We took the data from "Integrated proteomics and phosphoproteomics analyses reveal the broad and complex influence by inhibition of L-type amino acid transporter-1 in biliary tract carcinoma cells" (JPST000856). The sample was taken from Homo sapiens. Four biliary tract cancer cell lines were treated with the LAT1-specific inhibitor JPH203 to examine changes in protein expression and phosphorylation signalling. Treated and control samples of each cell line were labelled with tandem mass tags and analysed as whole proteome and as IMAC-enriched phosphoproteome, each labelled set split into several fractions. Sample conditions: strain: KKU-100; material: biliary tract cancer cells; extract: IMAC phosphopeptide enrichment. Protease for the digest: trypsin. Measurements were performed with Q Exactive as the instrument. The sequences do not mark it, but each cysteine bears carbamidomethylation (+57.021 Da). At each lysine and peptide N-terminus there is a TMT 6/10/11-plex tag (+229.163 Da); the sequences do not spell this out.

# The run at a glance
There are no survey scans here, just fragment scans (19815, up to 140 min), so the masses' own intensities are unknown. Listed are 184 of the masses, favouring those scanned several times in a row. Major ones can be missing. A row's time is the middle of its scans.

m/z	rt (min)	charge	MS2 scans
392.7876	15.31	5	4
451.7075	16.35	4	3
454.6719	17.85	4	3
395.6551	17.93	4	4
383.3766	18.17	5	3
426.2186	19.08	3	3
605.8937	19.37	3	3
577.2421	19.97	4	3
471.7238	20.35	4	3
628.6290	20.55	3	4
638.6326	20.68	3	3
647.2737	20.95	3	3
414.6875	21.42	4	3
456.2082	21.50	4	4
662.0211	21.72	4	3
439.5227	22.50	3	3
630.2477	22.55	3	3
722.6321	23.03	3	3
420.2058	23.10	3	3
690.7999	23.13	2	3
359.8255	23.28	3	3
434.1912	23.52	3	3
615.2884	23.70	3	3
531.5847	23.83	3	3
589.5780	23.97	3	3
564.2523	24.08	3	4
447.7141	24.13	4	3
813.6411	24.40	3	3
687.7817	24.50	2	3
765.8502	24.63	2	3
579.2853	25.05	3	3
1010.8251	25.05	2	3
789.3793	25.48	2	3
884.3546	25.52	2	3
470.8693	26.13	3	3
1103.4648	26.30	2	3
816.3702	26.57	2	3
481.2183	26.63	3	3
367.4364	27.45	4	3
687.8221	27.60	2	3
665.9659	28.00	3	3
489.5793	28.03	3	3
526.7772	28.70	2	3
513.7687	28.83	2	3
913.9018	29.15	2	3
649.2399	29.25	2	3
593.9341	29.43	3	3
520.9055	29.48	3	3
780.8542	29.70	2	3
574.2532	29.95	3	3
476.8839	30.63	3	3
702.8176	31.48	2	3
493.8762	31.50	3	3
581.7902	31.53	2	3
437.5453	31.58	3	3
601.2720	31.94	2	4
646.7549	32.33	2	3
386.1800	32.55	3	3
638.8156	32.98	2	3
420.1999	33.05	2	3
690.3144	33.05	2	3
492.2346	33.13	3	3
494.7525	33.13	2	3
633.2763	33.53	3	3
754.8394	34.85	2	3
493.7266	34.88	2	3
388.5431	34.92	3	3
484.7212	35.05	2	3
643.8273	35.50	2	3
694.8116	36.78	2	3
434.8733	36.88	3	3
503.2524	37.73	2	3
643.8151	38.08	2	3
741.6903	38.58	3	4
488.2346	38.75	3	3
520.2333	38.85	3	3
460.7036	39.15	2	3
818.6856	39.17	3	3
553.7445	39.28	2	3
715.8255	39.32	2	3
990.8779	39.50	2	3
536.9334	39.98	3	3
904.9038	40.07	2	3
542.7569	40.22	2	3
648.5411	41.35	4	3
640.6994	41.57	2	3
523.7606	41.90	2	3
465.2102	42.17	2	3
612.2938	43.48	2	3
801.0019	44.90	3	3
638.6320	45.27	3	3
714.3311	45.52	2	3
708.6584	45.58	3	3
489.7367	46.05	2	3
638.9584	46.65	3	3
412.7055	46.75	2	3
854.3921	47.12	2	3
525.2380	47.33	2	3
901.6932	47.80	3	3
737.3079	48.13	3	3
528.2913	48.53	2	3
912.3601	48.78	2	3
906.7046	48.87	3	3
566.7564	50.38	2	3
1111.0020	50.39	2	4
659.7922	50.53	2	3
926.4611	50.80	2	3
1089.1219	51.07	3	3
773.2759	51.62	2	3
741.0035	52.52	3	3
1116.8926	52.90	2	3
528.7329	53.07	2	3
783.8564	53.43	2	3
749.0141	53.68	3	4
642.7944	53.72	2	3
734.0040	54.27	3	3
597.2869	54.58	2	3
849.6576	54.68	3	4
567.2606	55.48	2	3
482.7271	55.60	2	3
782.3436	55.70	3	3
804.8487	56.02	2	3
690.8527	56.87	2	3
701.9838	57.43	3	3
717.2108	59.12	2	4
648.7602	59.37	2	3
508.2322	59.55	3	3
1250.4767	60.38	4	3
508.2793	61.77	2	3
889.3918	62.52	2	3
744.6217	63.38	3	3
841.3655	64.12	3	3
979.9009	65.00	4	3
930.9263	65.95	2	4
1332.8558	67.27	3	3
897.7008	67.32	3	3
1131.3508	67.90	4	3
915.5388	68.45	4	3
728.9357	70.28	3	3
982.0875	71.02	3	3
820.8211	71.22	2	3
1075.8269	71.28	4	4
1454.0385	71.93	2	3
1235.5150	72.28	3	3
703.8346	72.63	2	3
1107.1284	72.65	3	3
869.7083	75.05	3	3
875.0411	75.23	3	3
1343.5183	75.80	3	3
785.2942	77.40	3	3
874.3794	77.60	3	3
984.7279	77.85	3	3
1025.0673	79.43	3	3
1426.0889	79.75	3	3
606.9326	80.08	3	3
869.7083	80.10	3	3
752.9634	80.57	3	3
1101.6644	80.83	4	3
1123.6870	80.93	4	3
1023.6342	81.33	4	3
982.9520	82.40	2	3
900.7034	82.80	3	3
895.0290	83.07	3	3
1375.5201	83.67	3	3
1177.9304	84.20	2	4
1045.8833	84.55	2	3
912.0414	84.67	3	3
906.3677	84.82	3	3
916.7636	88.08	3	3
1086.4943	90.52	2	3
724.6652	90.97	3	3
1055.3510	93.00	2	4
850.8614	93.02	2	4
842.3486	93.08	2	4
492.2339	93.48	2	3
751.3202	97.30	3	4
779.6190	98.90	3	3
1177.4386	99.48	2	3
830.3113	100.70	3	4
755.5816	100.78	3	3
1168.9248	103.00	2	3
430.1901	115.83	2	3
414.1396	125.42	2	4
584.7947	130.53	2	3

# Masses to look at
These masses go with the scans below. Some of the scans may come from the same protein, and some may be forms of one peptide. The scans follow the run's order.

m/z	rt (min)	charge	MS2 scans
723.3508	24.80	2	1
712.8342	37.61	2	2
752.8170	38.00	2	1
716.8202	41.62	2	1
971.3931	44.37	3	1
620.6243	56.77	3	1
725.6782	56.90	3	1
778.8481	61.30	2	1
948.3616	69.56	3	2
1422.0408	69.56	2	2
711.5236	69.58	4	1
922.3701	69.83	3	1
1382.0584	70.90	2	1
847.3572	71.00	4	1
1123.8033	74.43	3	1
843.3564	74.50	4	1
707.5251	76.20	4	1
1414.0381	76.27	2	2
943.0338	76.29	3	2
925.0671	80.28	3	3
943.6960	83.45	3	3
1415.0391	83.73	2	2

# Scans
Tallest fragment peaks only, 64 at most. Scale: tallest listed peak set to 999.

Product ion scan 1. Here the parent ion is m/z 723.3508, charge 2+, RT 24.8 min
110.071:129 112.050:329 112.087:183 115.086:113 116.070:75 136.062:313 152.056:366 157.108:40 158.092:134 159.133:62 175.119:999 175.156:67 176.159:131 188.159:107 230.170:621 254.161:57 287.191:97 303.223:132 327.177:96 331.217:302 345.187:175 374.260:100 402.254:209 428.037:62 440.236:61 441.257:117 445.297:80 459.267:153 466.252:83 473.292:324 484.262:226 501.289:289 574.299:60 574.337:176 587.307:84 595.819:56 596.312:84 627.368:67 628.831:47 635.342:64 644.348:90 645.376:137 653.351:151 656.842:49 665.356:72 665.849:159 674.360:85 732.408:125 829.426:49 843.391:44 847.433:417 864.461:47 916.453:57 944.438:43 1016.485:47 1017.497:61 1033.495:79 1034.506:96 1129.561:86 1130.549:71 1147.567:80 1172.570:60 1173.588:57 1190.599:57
Assigned peaks: 175.12: y1 +R, 331.22: b1 +T, 402.25: b2 +A, 473.29: b3 +A, 574.34: b4 +T, 645.38: b5 +A, 732.41: b6 +S, 847.43: b7 +D, 157.11: y1-H2O, 158.09: y1-NH3, 501.29: y4-H3PO4, 627.37: b5-H2O, 829.43: b7-H2O, 916.45: b8-H2O, 1017.50: b9-H3PO4, 587.31: b10-H3PO4++, 303.22: a1, 374.26: a2, 445.30: a3, 674.36: precursor-H3PO4++, 112.09: immonium R-NH3, 230.17: whole tag
Assignment: TAATASDST[Phospho]RR (low, 55%) or TAATASDS[Phospho]TRR (low, 40%)
Localization is not certain.

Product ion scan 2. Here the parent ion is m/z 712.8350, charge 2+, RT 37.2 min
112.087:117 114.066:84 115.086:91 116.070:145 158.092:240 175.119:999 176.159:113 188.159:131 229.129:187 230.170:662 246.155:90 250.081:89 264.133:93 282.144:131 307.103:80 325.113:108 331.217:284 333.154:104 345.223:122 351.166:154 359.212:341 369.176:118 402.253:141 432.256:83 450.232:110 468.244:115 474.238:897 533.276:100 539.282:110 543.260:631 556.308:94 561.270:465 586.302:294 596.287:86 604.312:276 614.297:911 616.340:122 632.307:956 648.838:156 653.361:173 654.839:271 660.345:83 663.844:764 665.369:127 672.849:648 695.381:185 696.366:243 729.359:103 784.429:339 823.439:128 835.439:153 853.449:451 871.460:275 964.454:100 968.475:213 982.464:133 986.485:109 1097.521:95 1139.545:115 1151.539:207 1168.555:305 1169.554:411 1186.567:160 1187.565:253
Assigned peaks: 175.12: y1 +R, 246.16: y2 +A, 345.22: y3 +V, 432.26: y4 +S, 359.21: b1 +E, 474.24: b2 +D, 561.27: b3 +S, 632.31: b4 +A, 729.36: b5 +P, 158.09: y1-NH3, 229.13: y2-NH3, 695.38: y7-H3PO4, 853.45: y9-H3PO4, 968.48: y10-H3PO4, 543.26: b3-H2O, 614.30: b4-H2O, 982.46: b8-H3PO4, 331.22: a1, 533.28: a3, 604.31: a4, 663.84: precursor-H3PO4++, 112.09: immonium R-NH3, 230.17: whole tag
Assignment: EDSAPPS[Phospho]SVAR (fairly high, 85%) or EDSAPPSS[Phospho]VAR (very low, 15%)
Localization is not certain.

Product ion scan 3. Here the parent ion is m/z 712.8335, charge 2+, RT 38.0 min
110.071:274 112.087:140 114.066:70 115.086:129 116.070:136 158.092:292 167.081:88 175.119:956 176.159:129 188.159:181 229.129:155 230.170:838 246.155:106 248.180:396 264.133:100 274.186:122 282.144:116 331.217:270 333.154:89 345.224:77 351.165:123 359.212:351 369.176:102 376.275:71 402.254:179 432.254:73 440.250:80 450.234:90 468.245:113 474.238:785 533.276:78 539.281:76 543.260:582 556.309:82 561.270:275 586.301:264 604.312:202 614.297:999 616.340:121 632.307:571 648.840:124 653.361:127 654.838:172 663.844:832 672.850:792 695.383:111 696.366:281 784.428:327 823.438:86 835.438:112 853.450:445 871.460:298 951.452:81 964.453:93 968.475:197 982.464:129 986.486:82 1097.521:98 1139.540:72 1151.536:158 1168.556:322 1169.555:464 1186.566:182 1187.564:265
The same precursor as scan 2. The peaks in common include scan 2's b1, b2, b3, b4, y1, y2, y3 and y4.
Assigned peaks: 175.12: y1 +R, 246.16: y2 +A, 345.22: y3 +V, 432.25: y4 +S, 359.21: b1 +E, 474.24: b2 +D, 561.27: b3 +S, 632.31: b4 +A, 158.09: y1-NH3, 229.13: y2-NH3, 695.38: y7-H3PO4, 853.45: y9-H3PO4, 968.48: y10-H3PO4, 543.26: b3-H2O, 614.30: b4-H2O, 982.46: b8-H3PO4, 331.22: a1, 533.28: a3, 604.31: a4, 663.84: precursor-H3PO4++, 112.09: immonium R-NH3, 230.17: whole tag
Assignment: EDSAPPS[Phospho]SVAR (low, 60%) or EDS[Phospho]APPSSVAR (very low, 30%) or EDSAPPSS[Phospho]VAR (very low, 10%)
Localization is not certain.

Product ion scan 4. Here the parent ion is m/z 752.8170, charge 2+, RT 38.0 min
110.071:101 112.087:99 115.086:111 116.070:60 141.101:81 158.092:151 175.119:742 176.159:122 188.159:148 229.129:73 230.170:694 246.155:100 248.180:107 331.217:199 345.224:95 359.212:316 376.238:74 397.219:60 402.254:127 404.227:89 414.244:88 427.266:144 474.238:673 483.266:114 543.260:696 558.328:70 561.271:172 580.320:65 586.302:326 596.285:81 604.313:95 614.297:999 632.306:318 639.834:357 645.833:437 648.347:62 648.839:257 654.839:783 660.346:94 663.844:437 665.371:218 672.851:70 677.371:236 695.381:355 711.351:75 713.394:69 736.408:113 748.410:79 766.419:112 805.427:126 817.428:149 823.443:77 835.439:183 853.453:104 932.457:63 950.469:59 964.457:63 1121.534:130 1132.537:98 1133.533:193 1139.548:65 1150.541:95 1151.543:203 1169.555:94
Against scan 2, the neutral mass is about 79.96 Da heavier. Recurring here: scan 2's b1, b2, y1, y2 and y3.
Assigned peaks: 175.12: y1 +R, 246.16: y2 +A, 345.22: y3 +V, 359.21: b1 +E, 474.24: b2 +D, 158.09: y1-NH3, 229.13: y2-NH3, 414.24: y4-H3PO4, 695.38: y7-H3PO4, 766.42: y8-H3PO4, 543.26: b3-H3PO4, 614.30: b4-H3PO4, 711.35: b5-H3PO4, 331.22: a1, 112.09: immonium R-NH3, 230.17: whole tag
Assignment: EDS[Phospho]APPSS[Phospho]VAR (medium, 75%) or EDS[Phospho]APPS[Phospho]SVAR (very low, 10%) or EDSAPPS[Phospho]S[Phospho]VAR (very low, 10%)
Localization is not certain.

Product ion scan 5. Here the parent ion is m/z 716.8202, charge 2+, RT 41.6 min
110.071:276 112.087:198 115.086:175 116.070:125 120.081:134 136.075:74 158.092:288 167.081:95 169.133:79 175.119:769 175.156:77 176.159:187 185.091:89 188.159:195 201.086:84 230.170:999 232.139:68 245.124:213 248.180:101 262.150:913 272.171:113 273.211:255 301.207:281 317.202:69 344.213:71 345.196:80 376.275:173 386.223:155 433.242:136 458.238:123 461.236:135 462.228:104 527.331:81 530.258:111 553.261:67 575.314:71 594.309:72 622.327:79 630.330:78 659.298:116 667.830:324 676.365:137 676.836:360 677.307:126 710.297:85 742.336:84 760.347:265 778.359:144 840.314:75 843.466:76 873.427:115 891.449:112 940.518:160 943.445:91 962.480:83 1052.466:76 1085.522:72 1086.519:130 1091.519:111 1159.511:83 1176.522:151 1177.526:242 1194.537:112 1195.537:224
Assigned peaks: 175.12: y1 +R, 262.15: y2 +S, 462.23: y4 +AE, 575.31: y5 +L, 676.37: y6 +T, 301.21: b1 +A, 461.24: b2 +C, 158.09: y1-NH3, 245.12: y2-NH3, 530.26: b3-H3PO4, 659.30: b4-H3PO4, 760.35: b5-H3PO4, 840.31: b5-H2O, 873.43: b6-H3PO4, 273.21: a1, 433.24: a2, 667.83: precursor-H3PO4++, 112.09: immonium R-NH3, 230.17: whole tag
Assignment: ACS[Phospho]ETLAESR (fairly high, 95%)

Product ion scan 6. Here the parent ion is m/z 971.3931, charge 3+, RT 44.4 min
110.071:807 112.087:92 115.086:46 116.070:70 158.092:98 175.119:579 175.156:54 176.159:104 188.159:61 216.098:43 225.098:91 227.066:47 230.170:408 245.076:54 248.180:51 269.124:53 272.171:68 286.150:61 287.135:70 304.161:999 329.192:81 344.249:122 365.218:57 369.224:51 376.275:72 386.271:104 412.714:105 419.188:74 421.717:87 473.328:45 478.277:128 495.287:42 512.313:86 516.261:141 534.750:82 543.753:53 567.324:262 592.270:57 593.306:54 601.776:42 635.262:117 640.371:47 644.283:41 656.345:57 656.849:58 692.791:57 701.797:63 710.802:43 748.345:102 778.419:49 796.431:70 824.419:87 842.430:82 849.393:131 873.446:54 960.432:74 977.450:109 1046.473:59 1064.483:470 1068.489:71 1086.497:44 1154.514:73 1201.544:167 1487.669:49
Assigned peaks: 175.12: y1 +R, 304.16: y2 +E, 419.19: y3 +D, 635.26: y5 +SE, 748.35: y6 +L, 849.39: y7 +T, 977.45: y8 +Q, 1064.48: y9 +S, 1201.54: y10 +H, 386.27: b1 +R, 158.09: y1-NH3, 286.15: y2-H2O, 287.14: y2-NH3, 960.43: y8-NH3, 1046.47: y9-H2O, 512.31: b3-H3PO4, 640.37: b4-H3PO4, 842.43: b6-H3PO4, 421.72: b6-H3PO4++, 1086.50: b8-H3PO4, 543.75: b8-H3PO4++, 216.10: internal QS, 225.10: internal HS, 227.07: internal DE-H2O, 245.08: internal DE, 110.07: immonium H, 112.09: immonium R-NH3, 230.17: whole tag
Assignment: RGS[Phospho]QSDEDS[Phospho]CSLHSQTLSEDER (low, 40%) or RGS[Phospho]QSDEDSCS[Phospho]LHSQTLSEDER (very low, 25%) or RGSQS[Phospho]DEDS[Phospho]CSLHSQTLSEDER (very low, 20%) or RGSQS[Phospho]DEDSCS[Phospho]LHSQTLSEDER (very low, 10%)
Localization is not certain.

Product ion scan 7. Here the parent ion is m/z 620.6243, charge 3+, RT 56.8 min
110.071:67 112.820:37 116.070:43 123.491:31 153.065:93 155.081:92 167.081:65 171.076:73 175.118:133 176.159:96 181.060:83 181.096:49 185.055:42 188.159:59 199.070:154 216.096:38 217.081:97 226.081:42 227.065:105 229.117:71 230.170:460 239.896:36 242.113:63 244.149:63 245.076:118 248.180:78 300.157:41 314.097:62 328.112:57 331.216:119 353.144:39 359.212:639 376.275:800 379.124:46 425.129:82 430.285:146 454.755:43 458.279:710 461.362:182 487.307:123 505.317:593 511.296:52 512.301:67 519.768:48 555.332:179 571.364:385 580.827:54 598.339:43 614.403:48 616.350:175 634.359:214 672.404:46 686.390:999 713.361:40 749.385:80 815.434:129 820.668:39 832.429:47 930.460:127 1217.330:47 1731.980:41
Assigned peaks: 376.28: y1 +K, 505.32: y2 +E, 634.36: y3 +E, 749.39: y4 +D, 359.21: b1 +E, 458.28: b2 +V, 571.36: b3 +L, 686.39: b4 +D, 815.43: b5 +E, 930.46: b6 +D, 487.31: y2-H2O, 616.35: y3-H2O, 832.43: y5-H3PO4, 331.22: a1, 430.29: a2, 217.08: internal DE-CO, 227.07: internal DE-H2O, 229.12: internal LD, 245.08: internal DE, 230.17: whole tag
Assignment: EVLDEDT[Phospho]DEEK (high, 99%)

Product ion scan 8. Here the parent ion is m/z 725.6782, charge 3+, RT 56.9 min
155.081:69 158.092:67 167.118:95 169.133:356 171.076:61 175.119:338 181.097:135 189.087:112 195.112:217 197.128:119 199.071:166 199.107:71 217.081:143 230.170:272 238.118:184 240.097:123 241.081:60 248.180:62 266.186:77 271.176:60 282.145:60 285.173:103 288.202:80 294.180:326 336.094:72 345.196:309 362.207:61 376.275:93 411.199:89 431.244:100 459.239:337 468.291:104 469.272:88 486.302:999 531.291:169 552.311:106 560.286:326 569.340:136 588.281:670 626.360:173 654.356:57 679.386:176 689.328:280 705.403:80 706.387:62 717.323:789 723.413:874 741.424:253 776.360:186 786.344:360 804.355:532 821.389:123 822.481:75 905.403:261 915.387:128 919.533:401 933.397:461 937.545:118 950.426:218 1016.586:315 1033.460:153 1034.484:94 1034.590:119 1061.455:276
Assigned peaks: 175.12: y1 +R, 288.20: y2 +L, 486.30: y4 +PT, 821.39: y7 +PGT[Phospho], 411.20: y7++, 345.20: b1 +D, 459.24: b2 +N, 588.28: b3 +E, 717.32: b4 +E, 804.36: b5 +S, 933.40: b6 +E, 1061.46: b7 +Q, 158.09: y1-NH3, 271.18: y2-NH3, 468.29: y4-H2O, 469.27: y4-NH3, 569.34: y5-H3PO4, 285.17: y5-H3PO4++, 626.36: y6-H3PO4, 723.41: y7-H3PO4, 362.21: y7-H3PO4++, 822.48: y8-H3PO4, 919.53: y9-H3PO4, 1016.59: y10-H3PO4, 786.34: b5-H2O, 915.39: b6-H2O, 431.24: a2, 560.29: a3, 689.33: a4, 776.36: a5, 905.40: a6, 1033.46: a7, 155.08: internal PG, 167.12: internal PP-CO, 169.13: internal PV-CO, 181.10: internal PT-H2O, 189.09: internal ES-CO, 195.11: internal PP, 197.13: internal PV, 199.07: internal ES-H2O, 199.11: internal PT, 217.08: internal ES, 294.18: internal PPV, 336.09: internal PGT[Phospho], 230.17: whole tag
Assignment: DNEESEQPPVPGT[Phospho]PTLR (high, 99%)

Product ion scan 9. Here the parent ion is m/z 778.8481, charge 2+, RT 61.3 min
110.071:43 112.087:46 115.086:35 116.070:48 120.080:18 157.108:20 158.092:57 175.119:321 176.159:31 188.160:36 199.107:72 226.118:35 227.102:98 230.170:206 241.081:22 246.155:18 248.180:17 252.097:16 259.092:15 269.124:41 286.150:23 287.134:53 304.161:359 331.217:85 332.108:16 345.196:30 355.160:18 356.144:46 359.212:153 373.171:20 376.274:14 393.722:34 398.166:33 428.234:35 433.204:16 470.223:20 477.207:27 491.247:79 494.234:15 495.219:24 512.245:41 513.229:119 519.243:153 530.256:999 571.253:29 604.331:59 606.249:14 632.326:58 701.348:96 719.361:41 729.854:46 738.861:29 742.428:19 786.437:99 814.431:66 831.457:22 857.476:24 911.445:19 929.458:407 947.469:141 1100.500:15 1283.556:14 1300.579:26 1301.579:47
Assigned peaks: 175.12: y1 +R, 304.16: y2 +E, 433.20: y3 +E, 530.26: y4 +P, 359.21: b1 +E, 519.24: b2 +C, 632.33: b3 +L, 157.11: y1-H2O, 158.09: y1-NH3, 286.15: y2-H2O, 287.13: y2-NH3, 512.25: y4-H2O, 513.23: y4-NH3, 1100.50: y9-H3PO4, 701.35: b4-H3PO4, 814.43: b5-H3PO4, 929.46: b6-H3PO4, 331.22: a1, 491.25: a2, 604.33: a3, 729.85: precursor-H3PO4++, 199.11: internal PE-CO, 227.10: internal PE, 241.08: internal EE-H2O, 259.09: internal EE, 356.14: internal PEE, 112.09: immonium R-NH3, 230.17: whole tag
Assignment: ECLS[Phospho]LDPEER (high, 99%)

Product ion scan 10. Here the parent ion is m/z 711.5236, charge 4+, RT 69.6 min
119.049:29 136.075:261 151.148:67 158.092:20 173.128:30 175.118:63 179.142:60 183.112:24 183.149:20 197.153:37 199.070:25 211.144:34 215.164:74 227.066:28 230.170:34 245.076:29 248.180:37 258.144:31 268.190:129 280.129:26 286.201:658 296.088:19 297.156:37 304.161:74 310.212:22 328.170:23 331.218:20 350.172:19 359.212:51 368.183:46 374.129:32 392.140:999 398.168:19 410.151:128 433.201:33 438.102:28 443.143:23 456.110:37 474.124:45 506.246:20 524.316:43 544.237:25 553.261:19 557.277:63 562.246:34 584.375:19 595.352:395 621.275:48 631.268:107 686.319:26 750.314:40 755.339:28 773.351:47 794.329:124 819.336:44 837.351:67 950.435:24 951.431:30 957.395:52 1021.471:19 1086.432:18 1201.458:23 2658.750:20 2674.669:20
Assigned peaks: 175.12: y1 +R, 304.16: y2 +E, 433.20: y3 +E, 562.25: y4 +E, 359.21: b1 +E, 506.25: b2 +M[Oxidation], 621.28: b3 +D, 750.31: b4 +E, 837.35: b5 +S, 950.44: b6 +L, 1021.47: b7 +A, 158.09: y1-NH3, 544.24: y4-H2O, 631.27: y5-H3PO4, 794.33: y6-H3PO4, 957.40: y7-H3PO4, 1086.43: y8-H3PO4, 1201.46: y9-H3PO4, 557.28: b3-CH4SO, 686.32: b4-CH4SO, 773.35: b5-CH4SO, 819.34: b5-H2O, 331.22: a1, 136.08: immonium Y, 230.17: whole tag
Assignment: EM[Oxidation]DESLANLS[Phospho]EDEYYS[Phospho]EEER (high, 99%)

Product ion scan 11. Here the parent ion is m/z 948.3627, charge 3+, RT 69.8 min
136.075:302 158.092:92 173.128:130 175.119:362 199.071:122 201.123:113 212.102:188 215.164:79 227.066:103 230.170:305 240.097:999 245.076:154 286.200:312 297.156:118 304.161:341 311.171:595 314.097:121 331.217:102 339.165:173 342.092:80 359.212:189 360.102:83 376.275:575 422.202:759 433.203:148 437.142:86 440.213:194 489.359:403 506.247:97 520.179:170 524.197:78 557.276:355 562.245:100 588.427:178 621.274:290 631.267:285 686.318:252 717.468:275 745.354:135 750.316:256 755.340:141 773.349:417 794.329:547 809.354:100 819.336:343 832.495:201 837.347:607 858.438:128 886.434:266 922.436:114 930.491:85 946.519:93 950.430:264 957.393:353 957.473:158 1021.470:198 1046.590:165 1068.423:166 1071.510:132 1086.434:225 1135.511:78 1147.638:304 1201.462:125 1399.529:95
Same neutral mass as scan 10, in a different charge state and at about the same time. Shared peaks include scan 10's b4, b5, b6, b7, y1, y2, y3 and y4.
Assigned peaks: 175.12: y1 +R, 304.16: y2 +E, 433.20: y3 +E, 562.25: y4 +E, 359.21: b1 +E, 506.25: b2 +M[Oxidation], 621.27: b3 +D, 750.32: b4 +E, 837.35: b5 +S, 950.43: b6 +L, 1021.47: b7 +A, 1135.51: b8 +N, 158.09: y1-NH3, 631.27: y5-H3PO4, 794.33: y6-H3PO4, 957.39: y7-H3PO4, 1086.43: y8-H3PO4, 1201.46: y9-H3PO4, 557.28: b3-CH4SO, 686.32: b4-CH4SO, 773.35: b5-CH4SO, 819.34: b5-H2O, 886.43: b6-CH4SO, 957.47: b7-CH4SO, 1071.51: b8-CH4SO, 331.22: a1, 809.35: a5, 922.44: a6, 136.08: immonium Y, 230.17: whole tag
Assignment: EM[Oxidation]DESLANLS[Phospho]EDEYYS[Phospho]EEER (high, 99%)

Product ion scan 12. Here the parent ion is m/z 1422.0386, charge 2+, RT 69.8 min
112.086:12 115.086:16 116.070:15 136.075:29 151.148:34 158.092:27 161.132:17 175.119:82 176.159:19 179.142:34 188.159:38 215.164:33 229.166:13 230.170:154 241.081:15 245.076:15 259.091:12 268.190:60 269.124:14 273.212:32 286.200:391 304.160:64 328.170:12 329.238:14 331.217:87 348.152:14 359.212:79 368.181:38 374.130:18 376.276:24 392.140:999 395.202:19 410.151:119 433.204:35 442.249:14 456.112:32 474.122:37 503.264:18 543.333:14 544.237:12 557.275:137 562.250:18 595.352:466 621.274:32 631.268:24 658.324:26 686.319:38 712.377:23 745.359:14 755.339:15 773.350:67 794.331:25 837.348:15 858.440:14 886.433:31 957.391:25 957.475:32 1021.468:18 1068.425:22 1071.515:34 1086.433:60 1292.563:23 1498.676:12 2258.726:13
The same neutral mass as scan 10, at another charge and at about the same time. The peaks in common include scan 10's b1, b3, b5, b7, y1, y2, y3 and y4.
Assigned peaks: 175.12: y1 +R, 304.16: y2 +E, 433.20: y3 +E, 562.25: y4 +E, 359.21: b1 +E, 621.27: b3 +M[Oxidation]D, 837.35: b5 +ES, 1021.47: b7 +LA, 158.09: y1-NH3, 544.24: y4-H2O, 631.27: y5-H3PO4, 794.33: y6-H3PO4, 957.39: y7-H3PO4, 1086.43: y8-H3PO4, 442.25: b2-CH4SO, 557.28: b3-CH4SO, 686.32: b4-CH4SO, 773.35: b5-CH4SO, 886.43: b6-CH4SO, 957.48: b7-CH4SO, 1071.52: b8-CH4SO, 331.22: a1, 112.09: immonium R-NH3, 136.08: immonium Y, 230.17: whole tag
Assignment: EM[Oxidation]DESLANLS[Phospho]EDEYYS[Phospho]EEER (high, 99%)

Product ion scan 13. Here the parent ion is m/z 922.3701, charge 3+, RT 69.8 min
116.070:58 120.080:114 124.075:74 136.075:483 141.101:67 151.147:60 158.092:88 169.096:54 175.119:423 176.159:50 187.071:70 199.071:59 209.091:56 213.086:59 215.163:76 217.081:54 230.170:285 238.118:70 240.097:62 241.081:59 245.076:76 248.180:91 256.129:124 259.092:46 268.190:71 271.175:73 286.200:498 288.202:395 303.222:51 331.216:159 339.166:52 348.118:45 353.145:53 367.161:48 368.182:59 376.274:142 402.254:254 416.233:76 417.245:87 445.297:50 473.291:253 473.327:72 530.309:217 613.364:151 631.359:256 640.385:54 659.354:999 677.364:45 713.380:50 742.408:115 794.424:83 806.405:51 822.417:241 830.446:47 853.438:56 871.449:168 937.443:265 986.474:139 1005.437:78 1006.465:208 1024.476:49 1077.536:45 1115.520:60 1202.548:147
Assigned peaks: 175.12: y1 +R, 288.20: y2 +I, 417.25: y3 +E, 677.36: y5 +M[Oxidation]L, 806.41: y6 +E, 331.22: b1 +T, 402.25: b2 +A, 473.29: b3 +A, 530.31: b4 +G, 659.35: b5 +E, 822.42: b6 +Y, 937.44: b7 +D, 1024.48: b8 +S, 158.09: y1-NH3, 271.18: y2-NH3, 613.36: y5-CH4SO, 742.41: y6-CH4SO, 871.45: y7-CH4SO, 986.47: y8-CH4SO, 1115.52: y9-CH4SO, 1006.47: b8-H2O, 303.22: a1, 445.30: a3, 631.36: a5, 794.42: a6, 187.07: internal GE, 217.08: internal ED-CO, 241.08: internal EE-H2O, 245.08: internal ED, 259.09: internal EE, 136.08: immonium Y, 230.17: whole tag
Assignment: TAAGEYDSVS[Phospho]ES[Phospho]EDEEM[Oxidation]LEIR (fairly high, 85%) or TAAGEYDS[Phospho]VSES[Phospho]EDEEM[Oxidation]LEIR (very low, 5%) or TAAGEYDS[Phospho]VS[Phospho]ESEDEEM[Oxidation]LEIR (very low, 5%)
Localization is not certain.

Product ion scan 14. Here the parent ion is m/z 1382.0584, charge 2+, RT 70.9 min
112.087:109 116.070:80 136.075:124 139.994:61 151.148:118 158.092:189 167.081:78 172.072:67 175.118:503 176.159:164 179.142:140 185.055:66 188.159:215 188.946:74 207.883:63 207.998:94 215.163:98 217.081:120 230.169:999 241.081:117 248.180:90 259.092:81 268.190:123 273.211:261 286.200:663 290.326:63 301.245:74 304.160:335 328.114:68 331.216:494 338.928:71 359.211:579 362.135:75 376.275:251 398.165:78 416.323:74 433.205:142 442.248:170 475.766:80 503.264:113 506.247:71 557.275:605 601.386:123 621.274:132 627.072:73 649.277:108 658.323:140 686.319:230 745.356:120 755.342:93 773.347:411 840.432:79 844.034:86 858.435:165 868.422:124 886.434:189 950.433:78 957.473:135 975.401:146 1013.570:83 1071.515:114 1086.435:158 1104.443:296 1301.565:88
Assigned peaks: 175.12: y1 +R, 304.16: y2 +E, 433.21: y3 +E, 649.28: y5 +SE, 975.40: y7 +YY, 1104.44: y8 +E, 359.21: b1 +E, 506.25: b2 +M[Oxidation], 621.27: b3 +D, 158.09: y1-NH3, 1086.44: y8-H2O, 442.25: b2-CH4SO, 557.28: b3-CH4SO, 686.32: b4-CH4SO, 331.22: a1, 112.09: immonium R-NH3, 136.08: immonium Y, 230.17: whole tag
Assignment: EM[Oxidation]DES[Phospho]LANLSEDEYYSEEER (low, 45%) or EM[Oxidation]DESLANLS[Phospho]EDEYYSEEER (low, 40%)
Localization is not certain.

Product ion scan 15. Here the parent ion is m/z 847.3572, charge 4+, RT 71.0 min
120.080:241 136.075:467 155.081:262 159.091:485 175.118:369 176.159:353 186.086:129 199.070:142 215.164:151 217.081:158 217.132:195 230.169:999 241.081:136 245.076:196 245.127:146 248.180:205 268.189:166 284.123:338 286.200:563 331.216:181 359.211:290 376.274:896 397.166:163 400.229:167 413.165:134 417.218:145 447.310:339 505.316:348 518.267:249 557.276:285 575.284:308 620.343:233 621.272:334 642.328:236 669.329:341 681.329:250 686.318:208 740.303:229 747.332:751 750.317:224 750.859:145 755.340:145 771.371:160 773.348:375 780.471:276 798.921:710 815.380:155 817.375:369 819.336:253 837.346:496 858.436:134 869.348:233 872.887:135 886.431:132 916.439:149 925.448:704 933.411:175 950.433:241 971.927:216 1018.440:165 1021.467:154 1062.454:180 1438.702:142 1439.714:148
Assigned peaks: 376.27: y1 +K, 447.31: y2 +A, 359.21: b1 +E, 621.27: b3 +M[Oxidation]D, 750.32: b4 +E, 837.35: b5 +S, 950.43: b6 +L, 1021.47: b7 +A, 557.28: b3-CH4SO, 686.32: b4-CH4SO, 773.35: b5-CH4SO, 819.34: b5-H2O, 886.43: b6-CH4SO, 331.22: a1, 136.08: immonium Y, 230.17: whole tag
Assignment: EM[Oxidation]DESLANLS[Phospho]EDEYY[Phospho]SEEERNAK at M+1 (very low, 20%) or EM[Oxidation]DESLANLSEDEY[Phospho]Y[Phospho]SEEERNAK at M+1 (very low, 15%) or EM[Oxidation]DESLANLS[Phospho]EDEY[Phospho]YSEEERNAK at M+1 (very low, 15%) or EM[Oxidation]DESLANLSEDEYY[Phospho]S[Phospho]EEERNAK at M+1 (very low, 10%)
Localization is not certain.

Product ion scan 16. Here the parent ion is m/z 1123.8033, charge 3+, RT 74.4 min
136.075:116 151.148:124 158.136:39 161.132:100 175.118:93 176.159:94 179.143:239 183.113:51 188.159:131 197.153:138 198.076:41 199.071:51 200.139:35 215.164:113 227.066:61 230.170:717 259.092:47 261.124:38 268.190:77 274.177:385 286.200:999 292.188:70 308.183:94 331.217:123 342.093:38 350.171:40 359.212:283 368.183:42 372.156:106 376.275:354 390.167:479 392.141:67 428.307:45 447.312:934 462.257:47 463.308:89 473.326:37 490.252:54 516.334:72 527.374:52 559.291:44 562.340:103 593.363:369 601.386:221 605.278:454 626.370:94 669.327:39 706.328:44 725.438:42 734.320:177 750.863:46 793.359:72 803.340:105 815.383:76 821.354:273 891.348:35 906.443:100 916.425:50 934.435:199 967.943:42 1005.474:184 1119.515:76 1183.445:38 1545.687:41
Assigned peaks: 376.28: y1 +K, 447.31: y2 +A, 359.21: b1 +E, 490.25: b2 +M, 605.28: b3 +D, 734.32: b4 +E, 821.35: b5 +S, 934.44: b6 +L, 1005.47: b7 +A, 1119.52: b8 +N, 803.34: b5-H2O, 916.43: b6-H2O, 1545.69: b12-H3PO4, 331.22: a1, 462.26: a2, 706.33: a4, 793.36: a5, 906.44: a6, 136.08: immonium Y, 230.17: whole tag
Assignment: EMDESLANLS[Phospho]EDEYY[Phospho]SEEERNAK (very low, 35%) or EMDESLANLS[Phospho]EDEY[Phospho]YSEEERNAK (very low, 20%) or EMDESLANLSEDEYY[Phospho]S[Phospho]EEERNAK (very low, 10%) or EMDESLANLSEDEY[Phospho]YS[Phospho]EEERNAK (very low, 10%)
Localization is not certain.

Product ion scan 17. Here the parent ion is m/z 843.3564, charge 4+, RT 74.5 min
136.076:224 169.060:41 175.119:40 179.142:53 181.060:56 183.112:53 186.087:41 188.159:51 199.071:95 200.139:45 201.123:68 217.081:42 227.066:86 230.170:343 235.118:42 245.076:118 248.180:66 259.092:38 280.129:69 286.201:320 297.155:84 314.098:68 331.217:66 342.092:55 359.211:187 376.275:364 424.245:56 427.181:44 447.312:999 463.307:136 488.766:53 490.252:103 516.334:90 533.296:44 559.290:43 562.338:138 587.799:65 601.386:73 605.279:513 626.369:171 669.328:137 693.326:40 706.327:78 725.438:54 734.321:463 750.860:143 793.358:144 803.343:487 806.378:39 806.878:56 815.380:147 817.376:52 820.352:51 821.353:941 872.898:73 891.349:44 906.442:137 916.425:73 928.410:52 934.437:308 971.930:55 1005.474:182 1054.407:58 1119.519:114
Assigned peaks: 376.28: y1 +K, 447.31: y2 +A, 562.34: y3 +N[Deamidated], 424.25: y5++ +ER, 488.77: y6++ +E, 359.21: b1 +E, 490.25: b2 +M, 605.28: b3 +D, 734.32: b4 +E, 821.35: b5 +S, 934.44: b6 +L, 1005.47: b7 +A, 1119.52: b8 +N, 587.80: y8-H3PO4++, 803.34: b5-H2O, 916.43: b6-H2O, 331.22: a1, 706.33: a4, 793.36: a5, 906.44: a6, 183.11: internal SL-H2O, 186.09: internal AN, 199.07: internal ES-H2O, 201.12: internal SL, 217.08: internal ES, 227.07: internal DE-H2O, 245.08: internal DE, 259.09: internal EE, 136.08: immonium Y, 230.17: whole tag
Assignment: EMDESLANLSEDEYY[Phospho]S[Phospho]EEERN[Deamidated]AK (fairly high, 90%)

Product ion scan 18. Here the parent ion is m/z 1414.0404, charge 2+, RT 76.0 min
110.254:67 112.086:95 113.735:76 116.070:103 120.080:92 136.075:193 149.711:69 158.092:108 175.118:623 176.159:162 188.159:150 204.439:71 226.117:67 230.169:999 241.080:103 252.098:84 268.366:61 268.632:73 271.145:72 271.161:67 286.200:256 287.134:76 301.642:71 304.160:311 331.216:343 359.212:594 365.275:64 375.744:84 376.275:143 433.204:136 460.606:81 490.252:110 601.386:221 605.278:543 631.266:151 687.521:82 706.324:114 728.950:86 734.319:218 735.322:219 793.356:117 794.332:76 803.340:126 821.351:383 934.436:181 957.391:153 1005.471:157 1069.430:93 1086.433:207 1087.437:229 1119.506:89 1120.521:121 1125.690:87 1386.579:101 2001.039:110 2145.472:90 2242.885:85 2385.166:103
Relative to scan 12, this peptide measures about 16.00 Da lighter. Shared peaks include scan 12's b1, y1, y2 and y3. Moved by the same mass: that scan's b3 to 605.28, b5 to 821.35, b7 to 1005.47.
Assigned peaks: 175.12: y1 +R, 304.16: y2 +E, 433.20: y3 +E, 359.21: b1 +E, 490.25: b2 +M, 605.28: b3 +D, 734.32: b4 +E, 821.35: b5 +S, 934.44: b6 +L, 1005.47: b7 +A, 1119.51: b8 +N, 158.09: y1-NH3, 287.13: y2-NH3, 631.27: y5-H3PO4, 794.33: y6-H3PO4, 957.39: y7-H3PO4, 1086.43: y8-H3PO4, 803.34: b5-H2O, 331.22: a1, 706.32: a4, 793.36: a5, 112.09: immonium R-NH3, 136.08: immonium Y, 230.17: whole tag, 1087.44: y8-H3PO4 13C
Assignment: EMDESLANLS[Phospho]EDEYYS[Phospho]EEER (high, 99%)

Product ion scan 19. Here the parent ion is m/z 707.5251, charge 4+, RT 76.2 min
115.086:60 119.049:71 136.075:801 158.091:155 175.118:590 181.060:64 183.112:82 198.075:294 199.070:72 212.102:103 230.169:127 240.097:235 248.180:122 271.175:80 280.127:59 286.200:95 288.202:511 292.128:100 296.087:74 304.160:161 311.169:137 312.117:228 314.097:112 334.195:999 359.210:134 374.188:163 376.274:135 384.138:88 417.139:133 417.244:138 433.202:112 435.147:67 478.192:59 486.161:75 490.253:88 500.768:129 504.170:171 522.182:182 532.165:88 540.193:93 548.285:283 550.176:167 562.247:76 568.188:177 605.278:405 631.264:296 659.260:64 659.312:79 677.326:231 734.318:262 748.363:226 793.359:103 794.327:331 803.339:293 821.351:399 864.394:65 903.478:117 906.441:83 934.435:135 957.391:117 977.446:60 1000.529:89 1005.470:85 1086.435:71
The same neutral mass as scan 18, in a different charge state and at about the same time. Recurring here: that scan's b3, b4, b5, b6, b7, y1, y2 and y3.
Assigned peaks: 175.12: y1 +R, 304.16: y2 +E, 433.20: y3 +E, 562.25: y4 +E, 359.21: b1 +E, 490.25: b2 +M, 605.28: b3 +D, 734.32: b4 +E, 821.35: b5 +S, 934.44: b6 +L, 1005.47: b7 +A, 158.09: y1-NH3, 631.26: y5-H3PO4, 794.33: y6-H3PO4, 957.39: y7-H3PO4, 1086.44: y8-H3PO4, 803.34: b5-H2O, 793.36: a5, 906.44: a6, 136.08: immonium Y, 230.17: whole tag
Assignment: EMDESLANLS[Phospho]EDEYYS[Phospho]EEER (high, 98%)

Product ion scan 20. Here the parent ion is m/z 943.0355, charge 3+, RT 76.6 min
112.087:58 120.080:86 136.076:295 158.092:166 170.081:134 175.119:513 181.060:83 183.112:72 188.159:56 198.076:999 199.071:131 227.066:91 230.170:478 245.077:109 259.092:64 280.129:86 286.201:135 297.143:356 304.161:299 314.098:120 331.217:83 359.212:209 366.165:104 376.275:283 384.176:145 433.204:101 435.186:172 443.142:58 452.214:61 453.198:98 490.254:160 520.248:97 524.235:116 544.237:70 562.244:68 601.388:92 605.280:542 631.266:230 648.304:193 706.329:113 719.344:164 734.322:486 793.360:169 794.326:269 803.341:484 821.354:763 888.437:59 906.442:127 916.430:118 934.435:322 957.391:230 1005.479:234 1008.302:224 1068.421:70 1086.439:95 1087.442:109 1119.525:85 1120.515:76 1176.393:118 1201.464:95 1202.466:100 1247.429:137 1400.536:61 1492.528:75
Same neutral mass as scan 19, at another charge and at about the same time. Recurring here: that scan's b4, b5, b6, b7, y1, y2, y3 and y4.
Assigned peaks: 175.12: y1 +R, 304.16: y2 +E, 433.20: y3 +E, 562.24: y4 +E, 359.21: b1 +E, 490.25: b2 +M, 605.28: b3 +D, 734.32: b4 +E, 821.35: b5 +S, 934.44: b6 +L, 1005.48: b7 +A, 1119.53: b8 +N, 158.09: y1-NH3, 544.24: y4-H2O, 631.27: y5-H3PO4, 794.33: y6-H3PO4, 957.39: y7-H3PO4, 1086.44: y8-H3PO4, 1201.46: y9-H3PO4, 803.34: b5-H2O, 916.43: b6-H2O, 331.22: a1, 706.33: a4, 793.36: a5, 906.44: a6, 227.07: internal DE-H2O, 245.08: internal DE, 259.09: internal EE, 112.09: immonium R-NH3, 136.08: immonium Y, 230.17: whole tag, 1087.44: y8-H3PO4 13C, 1202.47: y9-H3PO4 13C
Assignment: EMDESLANLS[Phospho]EDEYYS[Phospho]EEER (high, 99%)

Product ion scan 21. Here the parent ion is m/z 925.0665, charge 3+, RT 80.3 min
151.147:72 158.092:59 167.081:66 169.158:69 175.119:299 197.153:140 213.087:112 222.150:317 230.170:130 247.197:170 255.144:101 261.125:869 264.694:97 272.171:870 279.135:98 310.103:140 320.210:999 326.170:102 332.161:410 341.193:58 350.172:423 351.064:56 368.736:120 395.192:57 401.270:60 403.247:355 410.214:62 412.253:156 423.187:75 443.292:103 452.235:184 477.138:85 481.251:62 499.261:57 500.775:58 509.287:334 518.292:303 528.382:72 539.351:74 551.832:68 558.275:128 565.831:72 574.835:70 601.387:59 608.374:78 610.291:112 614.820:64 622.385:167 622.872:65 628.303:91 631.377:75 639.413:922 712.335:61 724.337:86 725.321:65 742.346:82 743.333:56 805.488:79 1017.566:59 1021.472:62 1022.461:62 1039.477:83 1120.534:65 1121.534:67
Assigned peaks: 175.12: y1 +R, 272.17: y2 +P, 443.29: b2 +GR, 222.15: b2++, 158.09: y1-NH3, 255.14: y2-NH3, 341.19: y3-H3PO4, 499.26: y5-H3PO4, 628.30: y6-H3PO4, 742.35: y7-H3PO4, 539.35: b3-NH3, 639.41: b4-H3PO4, 320.21: b4-H3PO4++, 368.74: b5-H3PO4++, 452.24: b6-H3PO4++, 558.28: b8-H3PO4++, 614.82: b9-H3PO4++, 528.38: a3, 213.09: internal PD, 326.17: internal PDI, 477.14: internal PS[Phospho]PD, 230.17: whole tag
Assignment: GRLT[Phospho]PS[Phospho]PDIIVLS[Phospho]DNEASS[Phospho]PR (fairly high, 95%)

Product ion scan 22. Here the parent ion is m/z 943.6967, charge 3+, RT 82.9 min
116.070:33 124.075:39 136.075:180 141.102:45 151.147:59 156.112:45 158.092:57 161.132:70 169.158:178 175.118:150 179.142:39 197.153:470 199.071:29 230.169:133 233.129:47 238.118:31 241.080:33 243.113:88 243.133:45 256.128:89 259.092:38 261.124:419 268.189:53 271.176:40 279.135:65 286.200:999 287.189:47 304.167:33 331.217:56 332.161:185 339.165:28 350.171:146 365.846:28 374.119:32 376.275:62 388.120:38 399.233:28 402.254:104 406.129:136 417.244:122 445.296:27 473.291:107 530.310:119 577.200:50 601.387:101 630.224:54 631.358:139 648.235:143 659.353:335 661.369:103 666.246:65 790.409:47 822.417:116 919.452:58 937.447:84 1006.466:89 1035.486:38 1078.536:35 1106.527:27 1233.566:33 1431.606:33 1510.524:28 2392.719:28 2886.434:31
Relative to scan 13, this peptide measures about 63.98 Da heavier. Shared peaks include that scan's b2, b3, b4, b5, b6, b7, y1 and y3.
Assigned peaks: 175.12: y1 +R, 417.24: y3 +EI, 661.37: y5 +ML, 790.41: y6 +E, 919.45: y7 +E, 331.22: b1 +T, 402.25: b2 +A, 473.29: b3 +A, 530.31: b4 +G, 659.35: b5 +E, 822.42: b6 +Y, 937.45: b7 +D, 158.09: y1-NH3, 271.18: y2-NH3, 399.23: y3-H2O, 1006.47: b8-H3PO4, 445.30: a3, 631.36: a5, 374.12: internal EDE, 136.08: immonium Y, 230.17: whole tag
Assignment: TAAGEYDS[Phospho]VS[Phospho]ES[Phospho]EDEEMLEIR (fairly high, 95%)

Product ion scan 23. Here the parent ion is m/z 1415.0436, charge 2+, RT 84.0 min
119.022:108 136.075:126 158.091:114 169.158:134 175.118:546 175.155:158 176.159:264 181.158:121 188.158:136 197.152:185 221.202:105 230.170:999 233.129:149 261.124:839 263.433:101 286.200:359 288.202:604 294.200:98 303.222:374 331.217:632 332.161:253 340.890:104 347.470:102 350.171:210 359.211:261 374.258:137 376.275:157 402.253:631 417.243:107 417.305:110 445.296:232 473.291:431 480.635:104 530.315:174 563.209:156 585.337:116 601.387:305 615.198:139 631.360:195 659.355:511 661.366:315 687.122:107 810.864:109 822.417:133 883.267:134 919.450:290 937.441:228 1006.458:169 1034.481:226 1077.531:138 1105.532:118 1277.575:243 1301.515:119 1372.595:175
Same neutral mass as scan 22, at another charge. Shared peaks include that scan's b4, b5, b6, b7, y1, y3, y5 and y7.
Assigned peaks: 175.12: y1 +R, 288.20: y2 +I, 417.24: y3 +E, 661.37: y5 +ML, 919.45: y7 +EE, 1034.48: y8 +D, 331.22: b1 +T, 402.25: b2 +A, 473.29: b3 +A, 530.32: b4 +G, 659.36: b5 +E, 822.42: b6 +Y, 937.44: b7 +D, 158.09: y1-NH3, 1006.46: b8-H3PO4, 1105.53: b9-H3PO4, 303.22: a1, 374.26: a2, 445.30: a3, 631.36: a5, 136.08: immonium Y, 230.17: whole tag
Assignment: TAAGEYDS[Phospho]VS[Phospho]ES[Phospho]EDEEMLEIR (high, 98%)

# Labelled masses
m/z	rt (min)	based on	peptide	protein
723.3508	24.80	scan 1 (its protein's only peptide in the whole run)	TAATASDST[Phospho]RR (site uncertain)	UBE2F (rests on one peptide)
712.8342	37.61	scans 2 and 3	EDSAPPS[Phospho]SVAR (site uncertain)	GTPBP4
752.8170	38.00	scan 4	EDS[Phospho]APPSS[Phospho]VAR (site uncertain)	GTPBP4
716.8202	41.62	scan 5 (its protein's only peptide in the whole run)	ACS[Phospho]ETLAESR	ZNF839 (rests on one peptide)
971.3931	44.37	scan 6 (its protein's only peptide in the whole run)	RGS[Phospho]QSDEDS[Phospho]CSLHSQTLSEDER (site uncertain)	HPS5 (rests on one peptide)
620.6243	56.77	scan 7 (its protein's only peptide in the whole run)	EVLDEDT[Phospho]DEEK	RABGAP1 (rests on one peptide)
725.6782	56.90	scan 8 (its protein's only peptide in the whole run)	DNEESEQPPVPGT[Phospho]PTLR	ABCC4 (rests on one peptide)
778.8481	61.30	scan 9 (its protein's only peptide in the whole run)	ECLS[Phospho]LDPEER	NCOA7 (rests on one peptide)
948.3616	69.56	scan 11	EM[Oxidation]DESLANLS[Phospho]EDEYYS[Phospho]EEER	KDM1A
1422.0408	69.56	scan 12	EM[Oxidation]DESLANLS[Phospho]EDEYYS[Phospho]EEER	KDM1A
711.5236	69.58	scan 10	EM[Oxidation]DESLANLS[Phospho]EDEYYS[Phospho]EEER	KDM1A
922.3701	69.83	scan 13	TAAGEYDSVS[Phospho]ES[Phospho]EDEEM[Oxidation]LEIR (site uncertain)	GTPBP4
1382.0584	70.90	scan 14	EM[Oxidation]DES[Phospho]LANLSEDEYYSEEER (site uncertain)	KDM1A
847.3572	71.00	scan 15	EM[Oxidation]DESLANLS[Phospho]EDEYY[Phospho]SEEERNAK at M+1 (only a guess)	KDM1A, if the peptide is right
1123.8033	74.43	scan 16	EMDESLANLS[Phospho]EDEYY[Phospho]SEEERNAK (only a guess)	KDM1A, if the peptide is right
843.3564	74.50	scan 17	EMDESLANLSEDEYY[Phospho]S[Phospho]EEERN[Deamidated]AK	KDM1A
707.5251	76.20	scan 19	EMDESLANLS[Phospho]EDEYYS[Phospho]EEER	KDM1A
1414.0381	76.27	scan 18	EMDESLANLS[Phospho]EDEYYS[Phospho]EEER	KDM1A
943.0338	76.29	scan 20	EMDESLANLS[Phospho]EDEYYS[Phospho]EEER	KDM1A
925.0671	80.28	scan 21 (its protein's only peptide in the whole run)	GRLT[Phospho]PS[Phospho]PDIIVLS[Phospho]DNEASS[Phospho]PR	GATAD2B (rests on one peptide)
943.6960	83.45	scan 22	TAAGEYDS[Phospho]VS[Phospho]ES[Phospho]EDEEMLEIR	GTPBP4
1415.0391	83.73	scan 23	TAAGEYDS[Phospho]VS[Phospho]ES[Phospho]EDEEMLEIR	GTPBP4

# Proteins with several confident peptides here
- Scans 2, 3, 4, 13, 22 and 23: 2 peptides of GTP-binding protein 4 (GTPBP4, Q9BZE4). These scans cover residues 461-481 and 556-566 of its 634 residues.
- Scans 10, 11, 12, 14, 17, 18, 19 and 20: 2 peptides of Lysine-specific histone demethylase 1A (KDM1A, O60341). These scans cover residues 122-144 of its 852 residues. Scans 15 and 16 may belong here too.